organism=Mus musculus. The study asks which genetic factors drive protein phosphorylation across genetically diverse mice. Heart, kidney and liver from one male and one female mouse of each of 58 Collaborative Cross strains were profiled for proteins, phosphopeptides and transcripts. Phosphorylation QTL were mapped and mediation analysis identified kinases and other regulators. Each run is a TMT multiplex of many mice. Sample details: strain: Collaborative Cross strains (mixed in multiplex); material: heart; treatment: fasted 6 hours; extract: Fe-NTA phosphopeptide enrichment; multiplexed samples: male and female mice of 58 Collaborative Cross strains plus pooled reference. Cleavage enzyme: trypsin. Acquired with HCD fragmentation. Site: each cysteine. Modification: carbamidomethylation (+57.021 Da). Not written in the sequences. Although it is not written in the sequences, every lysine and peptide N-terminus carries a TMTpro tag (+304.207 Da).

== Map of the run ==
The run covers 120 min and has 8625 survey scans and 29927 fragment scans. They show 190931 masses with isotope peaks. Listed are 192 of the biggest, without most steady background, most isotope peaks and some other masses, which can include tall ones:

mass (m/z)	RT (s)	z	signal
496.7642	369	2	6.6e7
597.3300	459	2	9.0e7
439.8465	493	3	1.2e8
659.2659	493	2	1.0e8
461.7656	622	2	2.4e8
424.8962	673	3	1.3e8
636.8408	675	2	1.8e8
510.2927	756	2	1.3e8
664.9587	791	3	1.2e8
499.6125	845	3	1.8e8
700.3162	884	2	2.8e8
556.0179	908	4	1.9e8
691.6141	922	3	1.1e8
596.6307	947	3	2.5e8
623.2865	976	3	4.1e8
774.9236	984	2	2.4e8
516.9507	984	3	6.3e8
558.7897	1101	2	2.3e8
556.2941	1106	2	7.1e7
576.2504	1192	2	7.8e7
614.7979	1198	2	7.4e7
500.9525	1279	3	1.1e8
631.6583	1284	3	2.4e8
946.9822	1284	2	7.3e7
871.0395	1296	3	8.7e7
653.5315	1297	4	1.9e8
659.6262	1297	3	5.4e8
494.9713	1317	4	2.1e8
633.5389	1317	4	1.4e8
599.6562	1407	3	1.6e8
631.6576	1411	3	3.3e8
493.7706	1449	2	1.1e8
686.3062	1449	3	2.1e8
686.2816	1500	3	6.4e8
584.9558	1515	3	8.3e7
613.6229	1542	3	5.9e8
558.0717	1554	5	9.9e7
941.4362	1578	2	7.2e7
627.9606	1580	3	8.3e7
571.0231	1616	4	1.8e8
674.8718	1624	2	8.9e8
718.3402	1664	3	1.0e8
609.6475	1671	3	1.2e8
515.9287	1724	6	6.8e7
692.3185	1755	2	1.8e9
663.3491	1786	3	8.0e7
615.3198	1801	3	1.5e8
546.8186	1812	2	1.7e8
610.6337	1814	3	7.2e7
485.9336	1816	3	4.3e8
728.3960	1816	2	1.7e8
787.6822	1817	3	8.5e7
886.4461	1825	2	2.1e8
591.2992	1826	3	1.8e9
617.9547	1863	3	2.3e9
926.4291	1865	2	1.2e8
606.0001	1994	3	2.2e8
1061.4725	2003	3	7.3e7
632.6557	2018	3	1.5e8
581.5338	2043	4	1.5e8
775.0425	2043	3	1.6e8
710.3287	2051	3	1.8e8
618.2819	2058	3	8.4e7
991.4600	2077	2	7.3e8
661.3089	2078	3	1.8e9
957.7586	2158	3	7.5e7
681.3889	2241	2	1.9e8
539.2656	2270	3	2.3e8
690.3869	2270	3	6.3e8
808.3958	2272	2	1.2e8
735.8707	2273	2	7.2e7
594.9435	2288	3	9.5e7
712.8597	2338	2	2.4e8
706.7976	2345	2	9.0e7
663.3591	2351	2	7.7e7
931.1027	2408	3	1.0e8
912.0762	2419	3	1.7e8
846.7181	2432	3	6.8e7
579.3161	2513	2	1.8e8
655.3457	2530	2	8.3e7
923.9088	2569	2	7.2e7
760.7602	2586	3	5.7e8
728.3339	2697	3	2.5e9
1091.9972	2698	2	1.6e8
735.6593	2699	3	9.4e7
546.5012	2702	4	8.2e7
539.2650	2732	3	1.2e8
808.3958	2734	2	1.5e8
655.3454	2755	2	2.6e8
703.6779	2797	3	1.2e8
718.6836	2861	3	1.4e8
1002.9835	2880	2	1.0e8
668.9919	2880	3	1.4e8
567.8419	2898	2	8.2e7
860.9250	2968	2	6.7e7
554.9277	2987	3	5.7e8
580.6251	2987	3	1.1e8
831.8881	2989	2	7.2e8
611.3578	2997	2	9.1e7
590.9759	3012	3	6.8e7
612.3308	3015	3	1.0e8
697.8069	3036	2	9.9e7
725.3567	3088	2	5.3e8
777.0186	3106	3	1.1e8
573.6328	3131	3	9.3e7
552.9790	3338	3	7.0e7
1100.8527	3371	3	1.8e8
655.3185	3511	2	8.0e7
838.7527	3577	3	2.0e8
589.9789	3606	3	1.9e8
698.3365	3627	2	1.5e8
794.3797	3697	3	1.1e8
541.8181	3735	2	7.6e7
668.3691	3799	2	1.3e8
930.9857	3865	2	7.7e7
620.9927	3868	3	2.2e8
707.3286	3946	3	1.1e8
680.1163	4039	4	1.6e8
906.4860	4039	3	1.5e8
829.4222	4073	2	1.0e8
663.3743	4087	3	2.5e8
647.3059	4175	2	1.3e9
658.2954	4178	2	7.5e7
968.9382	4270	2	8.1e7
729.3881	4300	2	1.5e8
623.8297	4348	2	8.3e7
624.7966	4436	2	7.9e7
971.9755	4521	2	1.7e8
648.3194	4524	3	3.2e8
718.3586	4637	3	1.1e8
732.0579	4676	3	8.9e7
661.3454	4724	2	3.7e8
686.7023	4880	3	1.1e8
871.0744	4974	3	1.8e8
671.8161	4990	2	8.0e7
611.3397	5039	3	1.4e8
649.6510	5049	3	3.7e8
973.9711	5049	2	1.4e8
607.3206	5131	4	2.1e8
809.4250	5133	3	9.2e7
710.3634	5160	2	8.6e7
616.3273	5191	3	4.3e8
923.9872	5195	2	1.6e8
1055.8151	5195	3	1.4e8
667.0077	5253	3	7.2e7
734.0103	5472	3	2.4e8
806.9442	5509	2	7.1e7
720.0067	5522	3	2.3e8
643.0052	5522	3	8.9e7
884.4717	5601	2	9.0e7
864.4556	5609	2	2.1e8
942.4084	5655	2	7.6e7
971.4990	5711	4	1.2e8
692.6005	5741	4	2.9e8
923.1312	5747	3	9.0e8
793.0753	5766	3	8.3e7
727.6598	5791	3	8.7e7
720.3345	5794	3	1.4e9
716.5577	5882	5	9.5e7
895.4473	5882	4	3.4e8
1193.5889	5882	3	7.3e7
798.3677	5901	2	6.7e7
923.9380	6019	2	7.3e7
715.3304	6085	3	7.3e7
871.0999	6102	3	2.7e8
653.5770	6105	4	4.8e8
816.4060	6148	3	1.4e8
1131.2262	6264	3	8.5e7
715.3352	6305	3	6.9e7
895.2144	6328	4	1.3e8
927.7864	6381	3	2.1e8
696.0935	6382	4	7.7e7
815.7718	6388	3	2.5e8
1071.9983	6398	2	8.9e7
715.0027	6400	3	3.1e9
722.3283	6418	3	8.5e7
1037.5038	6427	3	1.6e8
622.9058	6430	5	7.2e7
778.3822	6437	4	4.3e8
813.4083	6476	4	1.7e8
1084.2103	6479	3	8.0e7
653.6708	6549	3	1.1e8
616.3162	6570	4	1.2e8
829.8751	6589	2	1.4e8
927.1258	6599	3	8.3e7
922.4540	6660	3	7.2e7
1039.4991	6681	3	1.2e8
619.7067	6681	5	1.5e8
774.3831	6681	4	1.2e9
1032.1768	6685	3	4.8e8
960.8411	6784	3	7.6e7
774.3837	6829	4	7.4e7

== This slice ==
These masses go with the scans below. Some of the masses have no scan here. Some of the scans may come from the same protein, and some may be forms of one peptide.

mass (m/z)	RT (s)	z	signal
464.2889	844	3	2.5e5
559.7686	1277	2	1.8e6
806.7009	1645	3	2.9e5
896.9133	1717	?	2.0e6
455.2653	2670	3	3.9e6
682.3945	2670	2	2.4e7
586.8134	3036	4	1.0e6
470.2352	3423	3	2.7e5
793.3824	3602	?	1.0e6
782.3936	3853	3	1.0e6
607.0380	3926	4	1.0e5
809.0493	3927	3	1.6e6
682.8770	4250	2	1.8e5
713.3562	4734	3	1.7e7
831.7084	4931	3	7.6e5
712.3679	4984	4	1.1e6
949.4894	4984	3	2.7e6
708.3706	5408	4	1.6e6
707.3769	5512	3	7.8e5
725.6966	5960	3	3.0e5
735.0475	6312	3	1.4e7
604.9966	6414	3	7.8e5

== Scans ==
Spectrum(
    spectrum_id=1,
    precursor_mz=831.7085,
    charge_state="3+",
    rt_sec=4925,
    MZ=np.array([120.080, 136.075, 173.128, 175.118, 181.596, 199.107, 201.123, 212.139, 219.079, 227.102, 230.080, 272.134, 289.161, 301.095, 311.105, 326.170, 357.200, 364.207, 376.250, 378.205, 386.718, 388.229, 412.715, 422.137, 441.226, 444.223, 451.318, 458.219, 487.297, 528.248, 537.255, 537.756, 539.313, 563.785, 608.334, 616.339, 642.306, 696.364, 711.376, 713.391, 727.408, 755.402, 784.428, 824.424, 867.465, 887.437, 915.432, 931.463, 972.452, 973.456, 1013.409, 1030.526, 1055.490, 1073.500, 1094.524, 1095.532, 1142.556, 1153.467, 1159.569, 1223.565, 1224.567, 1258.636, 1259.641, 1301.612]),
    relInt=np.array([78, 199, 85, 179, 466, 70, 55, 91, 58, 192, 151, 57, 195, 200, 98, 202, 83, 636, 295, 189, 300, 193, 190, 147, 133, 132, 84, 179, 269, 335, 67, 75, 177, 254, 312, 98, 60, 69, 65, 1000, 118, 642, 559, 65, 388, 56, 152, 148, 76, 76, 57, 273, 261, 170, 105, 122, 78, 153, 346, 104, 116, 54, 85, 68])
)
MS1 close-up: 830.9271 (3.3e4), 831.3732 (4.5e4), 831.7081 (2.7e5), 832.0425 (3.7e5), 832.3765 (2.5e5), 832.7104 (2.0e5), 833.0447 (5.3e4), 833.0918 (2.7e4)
Candidate sequences:
* AYS(ph)FCGTVEYM(ox)APEVVNR [99%]
Protein: Ribosomal protein S6 kinase alpha-3 (Rps6ka3, P18654) (or a close relative)
Annotation: Imm-F (120.080), Imm-Y (136.075), int TV-28 (173.128), y(1) (175.118), int PE-28 (199.107), int TV (201.123), int M(ox)A (219.079), int PE (227.102), y(2)-17 (272.134), y(2) (289.161), int YM(ox) (311.105), int PEV (326.170), y(6)(2+) (357.200), b(1) (376.250), y(3) (388.229), y(4) (487.297), b(2) (539.313), b(3)-98 (608.334), y(5) (616.339), y(6)-17 (696.364), y(6) (713.391), b(4)-98 (755.402), y(7) (784.428), y(8)-64 (867.465), b(5)-98 (915.432), y(8) (931.463), b(6)-98 (972.452), b(6)-98 M+1 (973.456), b(5) (1013.409), y(9)-64 (1030.526), b(7)-98 (1073.500), y(9) (1094.524), y(9) M+1 (1095.532), b(7)-18 (1153.467), y(10)-64 (1159.569), y(10) (1223.565), y(10) M+1 (1224.567), y(11)-64 (1258.636), b(9)-98 (1301.612)

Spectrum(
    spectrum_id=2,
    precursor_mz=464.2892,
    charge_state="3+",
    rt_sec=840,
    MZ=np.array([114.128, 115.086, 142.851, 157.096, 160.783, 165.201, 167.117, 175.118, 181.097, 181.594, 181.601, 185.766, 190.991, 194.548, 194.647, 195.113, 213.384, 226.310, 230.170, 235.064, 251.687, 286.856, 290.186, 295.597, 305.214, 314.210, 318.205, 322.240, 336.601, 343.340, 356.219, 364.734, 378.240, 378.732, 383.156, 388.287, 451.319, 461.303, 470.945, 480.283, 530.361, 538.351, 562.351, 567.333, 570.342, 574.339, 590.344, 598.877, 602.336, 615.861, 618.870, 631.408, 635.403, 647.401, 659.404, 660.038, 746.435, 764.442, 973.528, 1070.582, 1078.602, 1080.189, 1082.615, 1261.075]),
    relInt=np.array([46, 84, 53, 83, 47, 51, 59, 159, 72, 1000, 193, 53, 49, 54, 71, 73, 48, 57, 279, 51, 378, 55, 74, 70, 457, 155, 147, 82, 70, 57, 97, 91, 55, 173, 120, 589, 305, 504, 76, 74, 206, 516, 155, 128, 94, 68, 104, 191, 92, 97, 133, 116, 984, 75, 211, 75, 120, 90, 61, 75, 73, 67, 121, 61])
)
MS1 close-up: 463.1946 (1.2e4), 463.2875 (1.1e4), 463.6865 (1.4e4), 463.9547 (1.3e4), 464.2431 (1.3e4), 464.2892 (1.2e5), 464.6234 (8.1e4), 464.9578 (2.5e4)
Candidate sequences:
* SAVPPPSK [98%]
Protein: Coiled-coil domain-containing protein 187 (Ccdc187, Q8C5V8)
Annotation: tag ion (305.214), y(3)(2+) (318.205), y(1) (451.319), y(2) (538.351), b(3) (562.351), a(4) (631.408), y(3) (635.403), b(4) (659.404)

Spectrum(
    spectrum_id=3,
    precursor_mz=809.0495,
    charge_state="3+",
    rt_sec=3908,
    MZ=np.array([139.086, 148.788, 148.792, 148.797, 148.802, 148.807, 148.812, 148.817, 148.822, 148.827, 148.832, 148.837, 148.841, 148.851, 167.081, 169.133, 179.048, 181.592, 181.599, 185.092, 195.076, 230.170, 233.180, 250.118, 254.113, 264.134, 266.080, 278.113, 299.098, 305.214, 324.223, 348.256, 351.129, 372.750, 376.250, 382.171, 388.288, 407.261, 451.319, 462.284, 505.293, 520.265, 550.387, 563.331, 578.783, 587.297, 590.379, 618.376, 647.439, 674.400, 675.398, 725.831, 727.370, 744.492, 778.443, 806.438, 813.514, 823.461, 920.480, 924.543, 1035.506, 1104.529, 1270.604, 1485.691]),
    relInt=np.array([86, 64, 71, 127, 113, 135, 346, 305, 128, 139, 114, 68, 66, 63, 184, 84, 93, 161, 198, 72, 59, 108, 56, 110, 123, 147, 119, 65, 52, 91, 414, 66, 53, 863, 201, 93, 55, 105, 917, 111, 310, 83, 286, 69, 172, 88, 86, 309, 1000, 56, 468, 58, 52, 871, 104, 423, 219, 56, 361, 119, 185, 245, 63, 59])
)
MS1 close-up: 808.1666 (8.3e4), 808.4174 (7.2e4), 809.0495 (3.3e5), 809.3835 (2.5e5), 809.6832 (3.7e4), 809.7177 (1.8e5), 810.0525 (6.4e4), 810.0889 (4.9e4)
Candidate sequences:
* AELGMNDS(ph)PSQS(ph)PPVK [95%]
Protein: Acetyl-coenzyme A synthetase, cytoplasmic (Acss2, Q9QXG4)
Annotation: int PS-18 (167.081), int PS (185.092), tag ion (305.214), y(3)(2+) (324.223), a(1) (348.256), y(4)(2+) (372.750), b(1) (376.250), y(5)-98(2+) (407.261), y(1) (451.319), b(2) (505.293), y(2) (550.387), y(8)-98(2+) (563.331), a(3) (590.379), b(3) (618.376), y(3) (647.439), b(4) (675.398), y(4) (744.492), a(5) (778.443), b(5) (806.438), y(5)-98 (813.514), b(6) (920.480), b(7) (1035.506), b(8)-98 (1104.529)

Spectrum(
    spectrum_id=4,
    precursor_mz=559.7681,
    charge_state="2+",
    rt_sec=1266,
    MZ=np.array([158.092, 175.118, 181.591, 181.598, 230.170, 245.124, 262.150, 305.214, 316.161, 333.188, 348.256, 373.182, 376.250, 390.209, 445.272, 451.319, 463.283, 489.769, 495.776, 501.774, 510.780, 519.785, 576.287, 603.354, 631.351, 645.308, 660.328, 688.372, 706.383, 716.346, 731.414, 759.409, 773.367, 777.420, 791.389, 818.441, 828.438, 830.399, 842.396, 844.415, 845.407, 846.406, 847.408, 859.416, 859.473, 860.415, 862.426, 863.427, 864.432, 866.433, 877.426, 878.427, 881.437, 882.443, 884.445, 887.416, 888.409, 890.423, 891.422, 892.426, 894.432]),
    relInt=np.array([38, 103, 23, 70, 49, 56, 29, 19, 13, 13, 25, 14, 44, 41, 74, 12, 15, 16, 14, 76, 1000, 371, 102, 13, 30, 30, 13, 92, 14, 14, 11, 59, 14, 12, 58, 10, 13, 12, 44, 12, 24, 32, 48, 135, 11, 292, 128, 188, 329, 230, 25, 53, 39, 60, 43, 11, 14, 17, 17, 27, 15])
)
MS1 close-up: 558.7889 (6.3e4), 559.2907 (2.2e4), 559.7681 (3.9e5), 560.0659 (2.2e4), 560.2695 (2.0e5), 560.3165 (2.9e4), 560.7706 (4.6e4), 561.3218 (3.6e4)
Candidate sequences:
* AS(ph)WGASR [99%]
Protein: Cdc42 effector protein 1 (Cdc42ep1, Q91W92)
Annotation: y(1)-17 (158.092), y(1) (175.118), y(2)-17 (245.124), y(2) (262.150), tag ion (305.214), y(3)-17 (316.161), y(3) (333.188), a(1) (348.256), y(4)-17 (373.182), b(1) (376.250), y(4) (390.209), b(2)-98 (445.272), parent-98(2+) (510.780), y(5) (576.287), b(3)-98 (631.351), y(6)-98 (645.308), b(4)-98 (688.372), b(5)-98 (759.409)

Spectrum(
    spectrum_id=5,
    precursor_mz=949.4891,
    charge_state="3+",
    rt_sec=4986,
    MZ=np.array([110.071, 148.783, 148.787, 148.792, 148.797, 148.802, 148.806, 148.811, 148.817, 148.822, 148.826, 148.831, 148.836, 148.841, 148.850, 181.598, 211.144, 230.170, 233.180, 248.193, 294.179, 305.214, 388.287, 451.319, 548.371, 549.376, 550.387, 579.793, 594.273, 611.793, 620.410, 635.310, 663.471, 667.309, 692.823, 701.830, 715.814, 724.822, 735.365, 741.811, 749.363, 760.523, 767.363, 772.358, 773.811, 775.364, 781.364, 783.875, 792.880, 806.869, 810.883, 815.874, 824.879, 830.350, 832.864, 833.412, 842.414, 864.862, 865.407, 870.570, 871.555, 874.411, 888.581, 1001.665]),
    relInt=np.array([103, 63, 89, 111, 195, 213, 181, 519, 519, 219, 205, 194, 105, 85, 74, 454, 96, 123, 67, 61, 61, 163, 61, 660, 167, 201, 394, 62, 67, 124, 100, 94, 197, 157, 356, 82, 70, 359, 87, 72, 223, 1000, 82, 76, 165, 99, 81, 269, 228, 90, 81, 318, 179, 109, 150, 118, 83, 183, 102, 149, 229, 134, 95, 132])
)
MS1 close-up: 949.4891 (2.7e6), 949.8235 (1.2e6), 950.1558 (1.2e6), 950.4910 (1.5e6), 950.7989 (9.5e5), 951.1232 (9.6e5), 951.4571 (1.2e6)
Candidate sequences:
* STS(ph)SAM(ox)GGSHQDLSVIQPIVK [35%]
* STSS(ph)AM(ox)GGSHQDLSVIQPIVK [25%]
* S(ph)TSSAM(ox)GGSHQDLSVIQPIVK [20%]
* ST(ph)SSAM(ox)GGSHQDLSVIQPIVK [15%]
Protein: Rab-3A-interacting protein (Rab3ip, Q68EF0)
Annotation (top candidate): Imm-H (110.071), tag ion (305.214), y(1) (451.319), y(2) (550.387), y(3) (663.471), b(11)-98(2+) (667.309), b(12)-98(2+) (724.822), y(4) (760.523), b(12)(2+) (773.811), b(13)-98(2+) (781.364), b(14)-98(2+) (824.879), b(13)(2+) (830.350), b(14)-18(2+) (864.862), y(5)-17 (871.555), b(15)-98(2+) (874.411), y(5) (888.581), y(6) (1001.665)

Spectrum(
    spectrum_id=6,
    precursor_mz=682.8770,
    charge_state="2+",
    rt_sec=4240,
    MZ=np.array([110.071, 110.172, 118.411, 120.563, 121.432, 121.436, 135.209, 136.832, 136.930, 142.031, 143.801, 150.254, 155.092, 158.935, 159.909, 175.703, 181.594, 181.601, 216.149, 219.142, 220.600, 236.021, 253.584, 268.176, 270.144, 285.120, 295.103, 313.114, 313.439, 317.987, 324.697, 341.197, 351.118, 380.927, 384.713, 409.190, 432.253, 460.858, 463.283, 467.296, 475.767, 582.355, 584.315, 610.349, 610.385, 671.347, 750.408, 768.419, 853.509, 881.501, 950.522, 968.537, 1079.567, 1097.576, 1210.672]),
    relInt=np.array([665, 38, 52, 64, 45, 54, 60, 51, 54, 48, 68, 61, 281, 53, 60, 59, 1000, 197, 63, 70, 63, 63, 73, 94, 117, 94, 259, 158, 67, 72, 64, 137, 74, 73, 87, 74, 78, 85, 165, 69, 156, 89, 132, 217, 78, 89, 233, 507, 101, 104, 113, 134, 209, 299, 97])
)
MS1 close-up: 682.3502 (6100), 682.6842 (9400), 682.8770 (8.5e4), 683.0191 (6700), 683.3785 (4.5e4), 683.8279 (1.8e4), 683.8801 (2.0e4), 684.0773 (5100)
Candidate sequences:
* GTFPEPSGLR [50%]
Protein: Uncharacterized protein (D030018L15Rik, Q3UX00), if the peptide is right
Annotation: y(4) (432.253), b(2) (463.283), a(3) (582.355), b(3) (610.349)

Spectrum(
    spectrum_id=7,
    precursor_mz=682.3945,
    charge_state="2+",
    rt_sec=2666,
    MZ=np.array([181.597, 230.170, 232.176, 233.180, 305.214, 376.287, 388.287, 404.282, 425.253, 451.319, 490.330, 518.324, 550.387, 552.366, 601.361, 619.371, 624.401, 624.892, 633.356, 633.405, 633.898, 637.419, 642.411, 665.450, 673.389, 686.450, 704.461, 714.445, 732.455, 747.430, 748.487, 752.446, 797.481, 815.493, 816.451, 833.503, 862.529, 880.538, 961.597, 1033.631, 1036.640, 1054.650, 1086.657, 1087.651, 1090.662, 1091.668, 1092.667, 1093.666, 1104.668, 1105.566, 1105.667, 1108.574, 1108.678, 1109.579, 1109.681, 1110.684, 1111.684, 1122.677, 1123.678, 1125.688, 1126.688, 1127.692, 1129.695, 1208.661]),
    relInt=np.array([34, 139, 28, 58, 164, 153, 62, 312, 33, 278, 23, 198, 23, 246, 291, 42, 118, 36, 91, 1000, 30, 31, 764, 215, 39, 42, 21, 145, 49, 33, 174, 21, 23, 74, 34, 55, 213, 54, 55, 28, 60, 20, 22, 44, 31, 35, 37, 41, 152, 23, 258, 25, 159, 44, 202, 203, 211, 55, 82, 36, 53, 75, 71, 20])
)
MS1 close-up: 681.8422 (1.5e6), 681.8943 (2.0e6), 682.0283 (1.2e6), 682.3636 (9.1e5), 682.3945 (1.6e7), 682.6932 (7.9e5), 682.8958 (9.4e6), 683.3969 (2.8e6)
Candidate sequences:
* VAS(ph)GLTK [98%]
Protein: Rab-3A-interacting protein (Rab3ip, Q68EF0)
Annotation: tag ion (305.214), a(1) (376.287), b(1) (404.282), y(1) (451.319), y(2) (552.366), b(4)-98 (601.361), parent-98(2+) (633.405), y(3) (665.450), parent-18(2+) (673.389), y(4)-18 (704.461), b(5)-98 (714.445), b(6)-98 (815.493), y(6)-98 (862.529)

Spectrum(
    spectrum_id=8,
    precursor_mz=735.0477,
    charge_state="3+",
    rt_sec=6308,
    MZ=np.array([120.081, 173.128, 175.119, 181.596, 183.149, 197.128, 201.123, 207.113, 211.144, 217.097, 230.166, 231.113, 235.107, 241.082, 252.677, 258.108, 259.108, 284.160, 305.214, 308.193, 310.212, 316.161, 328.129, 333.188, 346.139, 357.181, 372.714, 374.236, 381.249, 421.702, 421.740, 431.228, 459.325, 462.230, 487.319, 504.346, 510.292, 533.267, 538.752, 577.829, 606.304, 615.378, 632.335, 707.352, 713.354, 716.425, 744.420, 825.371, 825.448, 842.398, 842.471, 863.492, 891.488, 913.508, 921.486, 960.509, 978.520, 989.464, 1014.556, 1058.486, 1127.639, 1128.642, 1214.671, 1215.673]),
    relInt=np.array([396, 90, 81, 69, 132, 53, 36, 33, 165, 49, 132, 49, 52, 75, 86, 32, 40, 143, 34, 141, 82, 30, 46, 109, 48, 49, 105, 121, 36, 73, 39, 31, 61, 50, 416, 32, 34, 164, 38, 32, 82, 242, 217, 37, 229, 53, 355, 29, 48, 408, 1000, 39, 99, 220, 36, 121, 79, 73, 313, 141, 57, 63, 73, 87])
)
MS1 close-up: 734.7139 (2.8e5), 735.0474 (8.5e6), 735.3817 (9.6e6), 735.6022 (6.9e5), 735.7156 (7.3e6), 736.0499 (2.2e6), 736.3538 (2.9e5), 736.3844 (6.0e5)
Candidate sequences:
* S(ph)IQEFSLTAPLVAESAR [99%]
Protein: Platelet glycoprotein Ib beta chain (Gp1bb, P56400)
Annotation: Imm-F (120.081), int SL-28 (173.128), y(1) (175.119), int PL-28 (183.149), int SL (201.123), int FS-28 (207.113), int PL (211.144), int FS-18 (217.097), int FS (235.107), int QE (258.108), tag ion (305.214), int PLV (310.212), y(3)-17 (316.161), y(3) (333.188), int APLV (381.249), y(8)(2+) (421.740), y(4) (462.230), b(2)-98 (487.319), int PLVAE (510.292), y(5) (533.267), b(3)-98 (615.378), y(6) (632.335), b(3) (713.354), b(4)-98 (744.420), b(4)-17 (825.371), y(8)-17 (825.448), b(4) (842.398), y(8) (842.471), b(5)-98 (891.488), y(9) (913.508), b(6)-98 (978.520), b(5) (989.464), y(10) (1014.556), b(6)-18 (1058.486), y(11) (1127.639), y(11) M+1 (1128.642), y(12) (1214.671), y(12) M+1 (1215.673)

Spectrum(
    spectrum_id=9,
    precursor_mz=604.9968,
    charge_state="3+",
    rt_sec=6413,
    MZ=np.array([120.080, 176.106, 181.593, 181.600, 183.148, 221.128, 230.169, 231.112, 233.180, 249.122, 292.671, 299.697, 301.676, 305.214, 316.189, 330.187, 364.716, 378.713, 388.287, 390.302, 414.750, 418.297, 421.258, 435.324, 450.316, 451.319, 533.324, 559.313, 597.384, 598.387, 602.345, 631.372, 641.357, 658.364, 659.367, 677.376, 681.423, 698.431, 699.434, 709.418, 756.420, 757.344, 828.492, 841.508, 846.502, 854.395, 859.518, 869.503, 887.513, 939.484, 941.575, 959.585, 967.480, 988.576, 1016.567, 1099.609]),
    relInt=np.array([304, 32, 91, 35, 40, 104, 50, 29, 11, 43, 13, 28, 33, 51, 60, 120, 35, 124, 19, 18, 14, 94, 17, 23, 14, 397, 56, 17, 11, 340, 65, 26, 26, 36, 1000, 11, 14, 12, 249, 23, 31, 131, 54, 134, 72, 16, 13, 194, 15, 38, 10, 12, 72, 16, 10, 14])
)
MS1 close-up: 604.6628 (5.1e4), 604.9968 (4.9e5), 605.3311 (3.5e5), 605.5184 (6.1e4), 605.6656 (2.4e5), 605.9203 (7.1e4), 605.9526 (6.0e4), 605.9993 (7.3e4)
Candidate sequences:
* LDS(ph)GPLFTFK [99%]
Protein: Alpha-1B adrenergic receptor (Adra1b, P97717)
Annotation: Imm-F (120.080), int FT-28 (221.128), int FT-18 (231.112), int FT (249.122), y(2)(2+) (299.697), tag ion (305.214), a(1) (390.302), y(4)-18(2+) (414.750), b(1) (418.297), y(1) (451.319), b(2) (533.324), y(2) (598.387), b(3)-98 (602.345), b(4)-98 (659.367), y(3)-18 (681.423), y(3) (699.434), b(5)-98 (756.420), b(4) (757.344), y(4)-18 (828.492), y(4) (846.502), b(5) (854.395), b(6)-98 (869.503), a(6) (939.484), y(5)-18 (941.575), y(5) (959.585), b(6) (967.480), b(7)-98 (1016.567)

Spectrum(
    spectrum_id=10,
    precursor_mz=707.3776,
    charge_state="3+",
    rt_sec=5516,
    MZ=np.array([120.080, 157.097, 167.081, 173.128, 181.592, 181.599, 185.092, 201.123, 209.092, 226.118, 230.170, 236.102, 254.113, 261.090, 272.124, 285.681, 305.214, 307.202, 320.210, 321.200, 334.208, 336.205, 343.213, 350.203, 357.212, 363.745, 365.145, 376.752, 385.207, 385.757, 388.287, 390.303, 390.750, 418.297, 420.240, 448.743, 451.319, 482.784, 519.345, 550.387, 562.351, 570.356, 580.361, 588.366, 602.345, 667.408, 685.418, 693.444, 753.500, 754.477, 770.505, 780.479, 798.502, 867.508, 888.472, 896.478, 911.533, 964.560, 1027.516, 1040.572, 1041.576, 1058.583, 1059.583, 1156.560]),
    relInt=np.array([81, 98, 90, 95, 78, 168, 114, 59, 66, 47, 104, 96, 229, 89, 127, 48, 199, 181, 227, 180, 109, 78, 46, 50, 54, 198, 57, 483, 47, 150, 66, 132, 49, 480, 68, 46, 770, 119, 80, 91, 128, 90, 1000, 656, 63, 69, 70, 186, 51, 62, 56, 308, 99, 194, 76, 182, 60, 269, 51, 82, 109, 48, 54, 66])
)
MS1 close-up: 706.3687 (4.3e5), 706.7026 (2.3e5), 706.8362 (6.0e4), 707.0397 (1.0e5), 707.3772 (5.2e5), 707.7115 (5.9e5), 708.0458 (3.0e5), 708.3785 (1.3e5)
Candidate sequences:
* ITS(ph)PLMEPSSIEK [99%]
Protein: Proteasome subunit alpha type-5 (Psma5, Q9Z2U1)
Annotation: int PS-28 (157.097), int PS-18 (167.081), int SI-28 (173.128), int PS (185.092), int SI (201.123), int PSS-18 (254.113), int ME (261.090), int PSS (272.124), tag ion (305.214), int PSSI (385.207), a(1) (390.303), b(1) (418.297), y(1) (451.319), y(6)(2+) (482.784), b(2) (519.345), y(2)-18 (562.351), y(2) (580.361), b(3)-98 (588.366), b(4)-98 (685.418), y(3) (693.444), y(4) (780.479), b(5)-98 (798.502), y(5) (867.508), b(5) (896.478), y(6) (964.560), b(6) (1027.516), b(7)-98 (1058.583), b(7)-98 M+1 (1059.583), b(7) (1156.560)

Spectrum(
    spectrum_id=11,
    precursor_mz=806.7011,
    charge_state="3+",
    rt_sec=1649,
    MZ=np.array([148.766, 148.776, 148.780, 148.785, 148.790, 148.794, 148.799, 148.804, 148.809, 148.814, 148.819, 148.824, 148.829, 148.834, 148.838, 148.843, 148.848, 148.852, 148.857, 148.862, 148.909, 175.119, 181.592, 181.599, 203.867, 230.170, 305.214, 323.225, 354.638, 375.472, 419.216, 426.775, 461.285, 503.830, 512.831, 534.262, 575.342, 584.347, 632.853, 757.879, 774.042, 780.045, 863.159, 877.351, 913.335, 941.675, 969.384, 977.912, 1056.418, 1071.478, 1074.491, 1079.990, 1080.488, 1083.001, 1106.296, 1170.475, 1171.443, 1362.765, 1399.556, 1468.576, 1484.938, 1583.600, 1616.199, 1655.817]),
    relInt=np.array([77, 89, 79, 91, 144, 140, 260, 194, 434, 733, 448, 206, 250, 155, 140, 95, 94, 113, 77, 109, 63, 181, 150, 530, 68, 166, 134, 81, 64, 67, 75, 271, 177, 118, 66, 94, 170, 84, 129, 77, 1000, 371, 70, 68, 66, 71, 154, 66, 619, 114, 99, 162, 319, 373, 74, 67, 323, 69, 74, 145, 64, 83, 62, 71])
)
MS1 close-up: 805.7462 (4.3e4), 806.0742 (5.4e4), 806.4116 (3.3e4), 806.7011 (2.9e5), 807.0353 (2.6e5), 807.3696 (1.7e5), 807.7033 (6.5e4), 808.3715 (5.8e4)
Candidate sequences:
* KDS(ph)LDDSGSCMSGSQR [99%]
Protein: Alpha-1B adrenergic receptor (Adra1b, P97717)
Annotation: y(1) (175.119), tag ion (305.214), b(2)(2+) (426.775), b(3)-98(2+) (461.285), y(5) (534.262), b(5)-98(2+) (575.342), b(6)-98(2+) (632.853), parent-98(3+) (774.042), y(9) (969.384), y(10) (1056.418), y(11) (1171.443), y(13) (1399.556), y(14)-98 (1468.576), y(15)-98 (1583.600), b(10)-98 (1655.817)

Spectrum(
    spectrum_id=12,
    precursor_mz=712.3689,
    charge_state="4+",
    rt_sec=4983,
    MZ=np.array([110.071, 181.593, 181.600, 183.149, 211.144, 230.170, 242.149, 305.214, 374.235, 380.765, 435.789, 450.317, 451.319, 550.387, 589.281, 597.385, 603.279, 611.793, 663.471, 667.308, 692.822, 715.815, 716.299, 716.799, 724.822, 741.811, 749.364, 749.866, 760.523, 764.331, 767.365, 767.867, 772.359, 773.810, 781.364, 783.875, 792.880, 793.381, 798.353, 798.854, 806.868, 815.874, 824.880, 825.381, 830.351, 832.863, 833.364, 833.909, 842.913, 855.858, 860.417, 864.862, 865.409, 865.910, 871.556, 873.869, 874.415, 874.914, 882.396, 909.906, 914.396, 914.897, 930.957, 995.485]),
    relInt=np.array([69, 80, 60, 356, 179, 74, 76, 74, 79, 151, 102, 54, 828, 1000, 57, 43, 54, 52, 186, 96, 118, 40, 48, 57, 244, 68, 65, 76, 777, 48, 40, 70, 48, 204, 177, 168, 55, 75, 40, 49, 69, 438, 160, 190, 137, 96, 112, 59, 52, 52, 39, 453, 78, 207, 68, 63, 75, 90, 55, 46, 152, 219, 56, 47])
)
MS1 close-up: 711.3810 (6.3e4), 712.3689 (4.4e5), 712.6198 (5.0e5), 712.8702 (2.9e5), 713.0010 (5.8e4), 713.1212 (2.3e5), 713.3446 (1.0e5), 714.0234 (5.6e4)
Candidate sequences:
* S(ph)TSSAM(ox)GGSHQDLSVIQPIVK [55%]
* STS(ph)SAM(ox)GGSHQDLSVIQPIVK [20%]
* STSS(ph)AM(ox)GGSHQDLSVIQPIVK [10%]
* ST(ph)SSAM(ox)GGSHQDLSVIQPIVK [10%]
Protein: Rab-3A-interacting protein (Rab3ip, Q68EF0)
Annotation (top candidate): Imm-H (110.071), int PI-28 (183.149), int PI (211.144), int IQ (242.149), tag ion (305.214), y(4)(2+) (380.765), y(1) (451.319), y(2) (550.387), b(10)-98(2+) (603.279), y(3) (663.471), b(11)-98(2+) (667.308), b(11)(2+) (716.299), b(11)(2+) M+1 (716.799), b(12)-98(2+) (724.822), y(4) (760.523), b(12)(2+) (773.810), b(13)-98(2+) (781.364), b(14)-98(2+) (824.880), b(14)-98(2+) M+1 (825.381), b(13)(2+) (830.351), b(14)-18(2+) (864.862), y(5)-17 (871.556), b(14)(2+) (873.869), b(15)-98(2+) (874.415), b(15)-98(2+) M+1 (874.914), b(15)-18(2+) (914.396), b(15)-17(2+) (914.897), b(16)-98(2+) (930.957)

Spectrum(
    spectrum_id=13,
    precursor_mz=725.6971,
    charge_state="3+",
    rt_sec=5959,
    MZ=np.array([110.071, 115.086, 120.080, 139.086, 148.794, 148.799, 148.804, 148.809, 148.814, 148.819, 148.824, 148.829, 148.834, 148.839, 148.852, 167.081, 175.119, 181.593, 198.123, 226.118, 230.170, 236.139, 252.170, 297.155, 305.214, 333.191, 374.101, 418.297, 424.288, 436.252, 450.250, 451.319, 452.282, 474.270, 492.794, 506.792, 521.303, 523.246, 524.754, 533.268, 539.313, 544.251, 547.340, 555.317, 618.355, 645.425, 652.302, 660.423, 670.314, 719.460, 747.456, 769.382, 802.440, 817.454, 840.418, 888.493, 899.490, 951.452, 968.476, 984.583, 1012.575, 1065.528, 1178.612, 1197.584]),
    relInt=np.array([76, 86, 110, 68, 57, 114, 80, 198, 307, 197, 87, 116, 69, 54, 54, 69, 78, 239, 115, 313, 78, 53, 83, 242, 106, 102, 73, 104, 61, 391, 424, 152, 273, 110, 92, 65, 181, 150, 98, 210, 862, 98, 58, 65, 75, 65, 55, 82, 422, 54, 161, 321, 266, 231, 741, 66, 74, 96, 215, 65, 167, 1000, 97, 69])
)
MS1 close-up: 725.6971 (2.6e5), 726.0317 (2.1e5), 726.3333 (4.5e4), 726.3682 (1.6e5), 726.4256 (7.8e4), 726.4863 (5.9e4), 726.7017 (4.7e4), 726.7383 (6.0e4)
Candidate sequences:
* FSPPS(ph)PLPQAVFSSSSR [98%]
Protein: Transcriptional enhancer factor TEF-5 (Tead3, P70210)
Annotation: Imm-F (120.080), y(1) (175.119), int PQ-28 (198.123), int PQ (226.118), int PQA (297.155), tag ion (305.214), a(1) (424.288), int PLPQ (436.252), b(1) (452.282), b(2)-18 (521.303), y(5) (523.246), y(10)-17(2+) (524.754), y(10)(2+) (533.268), b(2) (539.313), b(3)-18 (618.355), y(6)-18 (652.302), y(6) (670.314), y(7) (769.382), b(5)-98 (802.440), y(8) (840.418), b(6)-98 (899.490), y(9)-17 (951.452), y(9) (968.476), b(7)-98 (1012.575), y(10) (1065.528), y(11) (1178.612)

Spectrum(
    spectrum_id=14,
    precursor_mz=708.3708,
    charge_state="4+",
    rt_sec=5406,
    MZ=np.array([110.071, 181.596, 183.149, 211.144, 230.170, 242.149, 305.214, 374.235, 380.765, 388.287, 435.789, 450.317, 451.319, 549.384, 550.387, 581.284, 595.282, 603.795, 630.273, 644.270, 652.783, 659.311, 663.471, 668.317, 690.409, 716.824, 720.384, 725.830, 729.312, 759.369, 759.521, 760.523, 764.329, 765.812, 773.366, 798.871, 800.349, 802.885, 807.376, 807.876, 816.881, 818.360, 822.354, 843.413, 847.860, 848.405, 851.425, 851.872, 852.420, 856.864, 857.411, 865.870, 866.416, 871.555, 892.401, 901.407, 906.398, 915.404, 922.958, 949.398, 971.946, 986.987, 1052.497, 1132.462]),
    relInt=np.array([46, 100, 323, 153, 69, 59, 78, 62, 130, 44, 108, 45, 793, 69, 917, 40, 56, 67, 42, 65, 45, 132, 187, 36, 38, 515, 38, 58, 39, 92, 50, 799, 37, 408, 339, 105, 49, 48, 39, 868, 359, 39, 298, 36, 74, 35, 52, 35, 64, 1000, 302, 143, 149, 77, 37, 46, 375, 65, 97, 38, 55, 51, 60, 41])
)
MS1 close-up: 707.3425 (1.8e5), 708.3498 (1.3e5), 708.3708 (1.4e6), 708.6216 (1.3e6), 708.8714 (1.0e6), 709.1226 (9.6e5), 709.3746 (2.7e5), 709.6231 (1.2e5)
Candidate sequences:
* S(ph)TSSAMGGSHQDLSVIQPIVK [50%]
* STS(ph)SAMGGSHQDLSVIQPIVK [30%]
* ST(ph)SSAMGGSHQDLSVIQPIVK [15%]
Protein: Rab-3A-interacting protein (Rab3ip, Q68EF0)
Annotation (top candidate): Imm-H (110.071), int PI-28 (183.149), int PI (211.144), int IQ (242.149), tag ion (305.214), y(4)(2+) (380.765), y(1) (451.319), y(2) (550.387), b(10)-98(2+) (595.282), b(10)(2+) (644.270), b(11)-98(2+) (659.311), y(3) (663.471), b(12)-98(2+) (716.824), b(5)-98 (720.384), b(4)-18 (729.312), y(4) (760.523), b(12)(2+) (765.812), b(13)-98(2+) (773.366), b(5)-18 (800.349), b(14)-98(2+) (816.881), b(5) (818.360), b(13)(2+) (822.354), b(6)-98 (851.425), b(14)-18(2+) (856.864), b(14)(2+) (865.870), b(15)-98(2+) (866.416), y(5)-17 (871.555), b(15)-18(2+) (906.398), b(15)(2+) (915.404), b(16)-98(2+) (922.958), b(6) (949.398), b(16)(2+) (971.946), b(17)-98(2+) (986.987), b(9)-98 (1052.497), b(9)-18 (1132.462)

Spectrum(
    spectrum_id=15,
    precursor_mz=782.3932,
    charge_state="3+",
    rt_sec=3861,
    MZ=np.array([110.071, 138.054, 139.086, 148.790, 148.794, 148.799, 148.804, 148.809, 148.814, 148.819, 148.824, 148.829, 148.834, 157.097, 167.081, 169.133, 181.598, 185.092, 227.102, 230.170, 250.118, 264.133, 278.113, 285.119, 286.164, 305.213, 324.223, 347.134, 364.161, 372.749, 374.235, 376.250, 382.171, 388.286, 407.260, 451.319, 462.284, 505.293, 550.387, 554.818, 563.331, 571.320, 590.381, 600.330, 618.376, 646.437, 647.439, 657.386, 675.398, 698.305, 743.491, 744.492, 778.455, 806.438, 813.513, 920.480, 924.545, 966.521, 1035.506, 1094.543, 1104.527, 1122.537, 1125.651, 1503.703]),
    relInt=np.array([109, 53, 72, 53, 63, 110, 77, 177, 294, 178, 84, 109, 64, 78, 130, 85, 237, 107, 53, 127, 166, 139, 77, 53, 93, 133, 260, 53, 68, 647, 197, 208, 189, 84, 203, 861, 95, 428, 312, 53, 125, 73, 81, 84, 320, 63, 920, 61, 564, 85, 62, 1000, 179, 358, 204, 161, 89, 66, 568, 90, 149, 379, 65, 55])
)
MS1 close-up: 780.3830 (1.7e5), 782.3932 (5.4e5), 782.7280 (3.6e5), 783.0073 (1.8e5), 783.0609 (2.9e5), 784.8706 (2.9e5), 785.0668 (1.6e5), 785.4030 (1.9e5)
Against scan 3, this peptide measures about 79.97 Da lighter. Recurring here: that scan's b(6), b(7), y(1), y(2), y(3), y(3)(2+), y(4) and y(4)(2+).
Candidate sequences:
* AELGMNDSPSQS(ph)PPVK [98%]
Protein: Acetyl-coenzyme A synthetase, cytoplasmic (Acss2, Q9QXG4)
Annotation: int SP-28 (157.097), int SP-18 (167.081), int SP (185.092), tag ion (305.213), y(3)(2+) (324.223), y(4)(2+) (372.749), b(1) (376.250), y(5)-98(2+) (407.260), y(1) (451.319), b(2) (505.293), y(2) (550.387), y(8)-98(2+) (563.331), a(3) (590.381), b(3) (618.376), y(3) (647.439), b(4)-18 (657.386), b(4) (675.398), y(4) (744.492), b(5) (806.438), y(5)-98 (813.513), b(6) (920.480), b(7) (1035.506), a(8) (1094.543), b(8)-18 (1104.527), b(8) (1122.537), y(8)-98 (1125.651), b(12)-98 (1503.703)

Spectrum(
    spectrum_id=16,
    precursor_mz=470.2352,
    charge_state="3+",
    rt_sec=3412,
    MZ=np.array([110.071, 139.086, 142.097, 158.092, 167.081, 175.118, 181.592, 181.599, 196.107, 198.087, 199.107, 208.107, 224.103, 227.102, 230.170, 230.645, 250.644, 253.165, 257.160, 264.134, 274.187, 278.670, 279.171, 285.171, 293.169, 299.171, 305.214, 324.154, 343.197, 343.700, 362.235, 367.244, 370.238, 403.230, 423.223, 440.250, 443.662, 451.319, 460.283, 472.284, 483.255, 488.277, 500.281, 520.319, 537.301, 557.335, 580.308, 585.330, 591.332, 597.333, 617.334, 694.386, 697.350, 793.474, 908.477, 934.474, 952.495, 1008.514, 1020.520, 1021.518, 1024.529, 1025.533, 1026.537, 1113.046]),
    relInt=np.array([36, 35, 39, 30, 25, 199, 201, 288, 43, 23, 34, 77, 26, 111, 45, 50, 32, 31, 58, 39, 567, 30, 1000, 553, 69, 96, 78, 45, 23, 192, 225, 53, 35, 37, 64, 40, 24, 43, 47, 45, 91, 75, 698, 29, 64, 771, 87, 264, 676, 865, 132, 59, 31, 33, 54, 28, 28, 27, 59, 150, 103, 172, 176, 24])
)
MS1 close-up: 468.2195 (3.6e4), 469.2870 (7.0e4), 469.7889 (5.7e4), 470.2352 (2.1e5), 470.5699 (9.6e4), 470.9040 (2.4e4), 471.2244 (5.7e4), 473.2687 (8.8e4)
Candidate sequences:
* GWS(ph)PPPEVR [99%]
Protein: Acetyl-coenzyme A synthetase, cytoplasmic (Acss2, Q9QXG4)
Annotation: y(1)-17 (158.092), y(1) (175.118), y(4)(2+) (250.644), y(2)-17 (257.160), y(2) (274.187), y(5)(2+) (299.171), tag ion (305.214), int PPE (324.154), b(1) (362.235), y(3) (403.230), int PPEV (423.223), y(4)-17 (483.255), y(4) (500.281), a(2) (520.319), y(5)-17 (580.308), y(5) (597.333), b(3)-98 (617.334), y(6) (694.386)

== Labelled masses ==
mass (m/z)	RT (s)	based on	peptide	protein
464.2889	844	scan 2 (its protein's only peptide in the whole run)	SAVPPPSK	Ccdc187 (rests on one peptide)
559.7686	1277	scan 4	AS(ph)WGASR	Cdc42ep1
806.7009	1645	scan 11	KDS(ph)LDDSGSCMSGSQR	Adra1b
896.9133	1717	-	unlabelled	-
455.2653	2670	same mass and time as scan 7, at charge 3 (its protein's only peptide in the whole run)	VAS(ph)GLTK	Rab3ip (rests on one peptide)
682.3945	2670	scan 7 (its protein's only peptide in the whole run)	VAS(ph)GLTK	Rab3ip (rests on one peptide)
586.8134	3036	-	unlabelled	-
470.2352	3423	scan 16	GWS(ph)PPPEVR	Acss2
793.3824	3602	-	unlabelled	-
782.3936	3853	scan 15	AELGMNDSPSQS(ph)PPVK	Acss2
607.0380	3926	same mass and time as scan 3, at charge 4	AELGMNDS(ph)PSQS(ph)PPVK	Acss2
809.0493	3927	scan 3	AELGMNDS(ph)PSQS(ph)PPVK	Acss2
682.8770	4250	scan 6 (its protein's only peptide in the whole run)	GTFPEPSGLR (only a guess)	Uncharacterized protein (Q3UX00), if the peptide is right (rests on one peptide)
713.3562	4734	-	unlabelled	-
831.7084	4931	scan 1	AYS(ph)FCGTVEYM(ox)APEVVNR	Rps6ka3 (or a close relative)
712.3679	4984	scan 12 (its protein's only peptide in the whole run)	S(ph)TSSAM(ox)GGSHQDLSVIQPIVK (site uncertain)	Rab3ip (rests on one peptide)
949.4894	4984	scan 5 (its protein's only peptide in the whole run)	STS(ph)SAM(ox)GGSHQDLSVIQPIVK (site uncertain)	Rab3ip (rests on one peptide)
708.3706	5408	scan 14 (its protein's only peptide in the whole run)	S(ph)TSSAMGGSHQDLSVIQPIVK (site uncertain)	Rab3ip (rests on one peptide)
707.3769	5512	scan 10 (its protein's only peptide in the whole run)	ITS(ph)PLMEPSSIEK	Psma5 (rests on one peptide)
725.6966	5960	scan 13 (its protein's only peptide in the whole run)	FSPPS(ph)PLPQAVFSSSSR	Tead3 (rests on one peptide)
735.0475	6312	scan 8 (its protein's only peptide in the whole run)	S(ph)IQEFSLTAPLVAESAR	Gp1bb (rests on one peptide)
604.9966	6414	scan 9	LDS(ph)GPLFTFK	Adra1b

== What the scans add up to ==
- Scans 3, 15 and 16: 2 peptides of Acetyl-coenzyme A synthetase, cytoplasmic (Acss2, Q9QXG4). These scans cover residues 28-36 and 256-271 of its 701 residues.
- Scans 5, 7, 12 and 14: 2 peptides of Rab-3A-interacting protein (Rab3ip, Q68EF0). These scans cover residues 98-104 and 240-260 of its 428 residues.
- Scans 9 and 11: 2 peptides of Alpha-1B adrenergic receptor (Adra1b, P97717). These scans cover residues 401-416 and 462-471 of its 514 residues.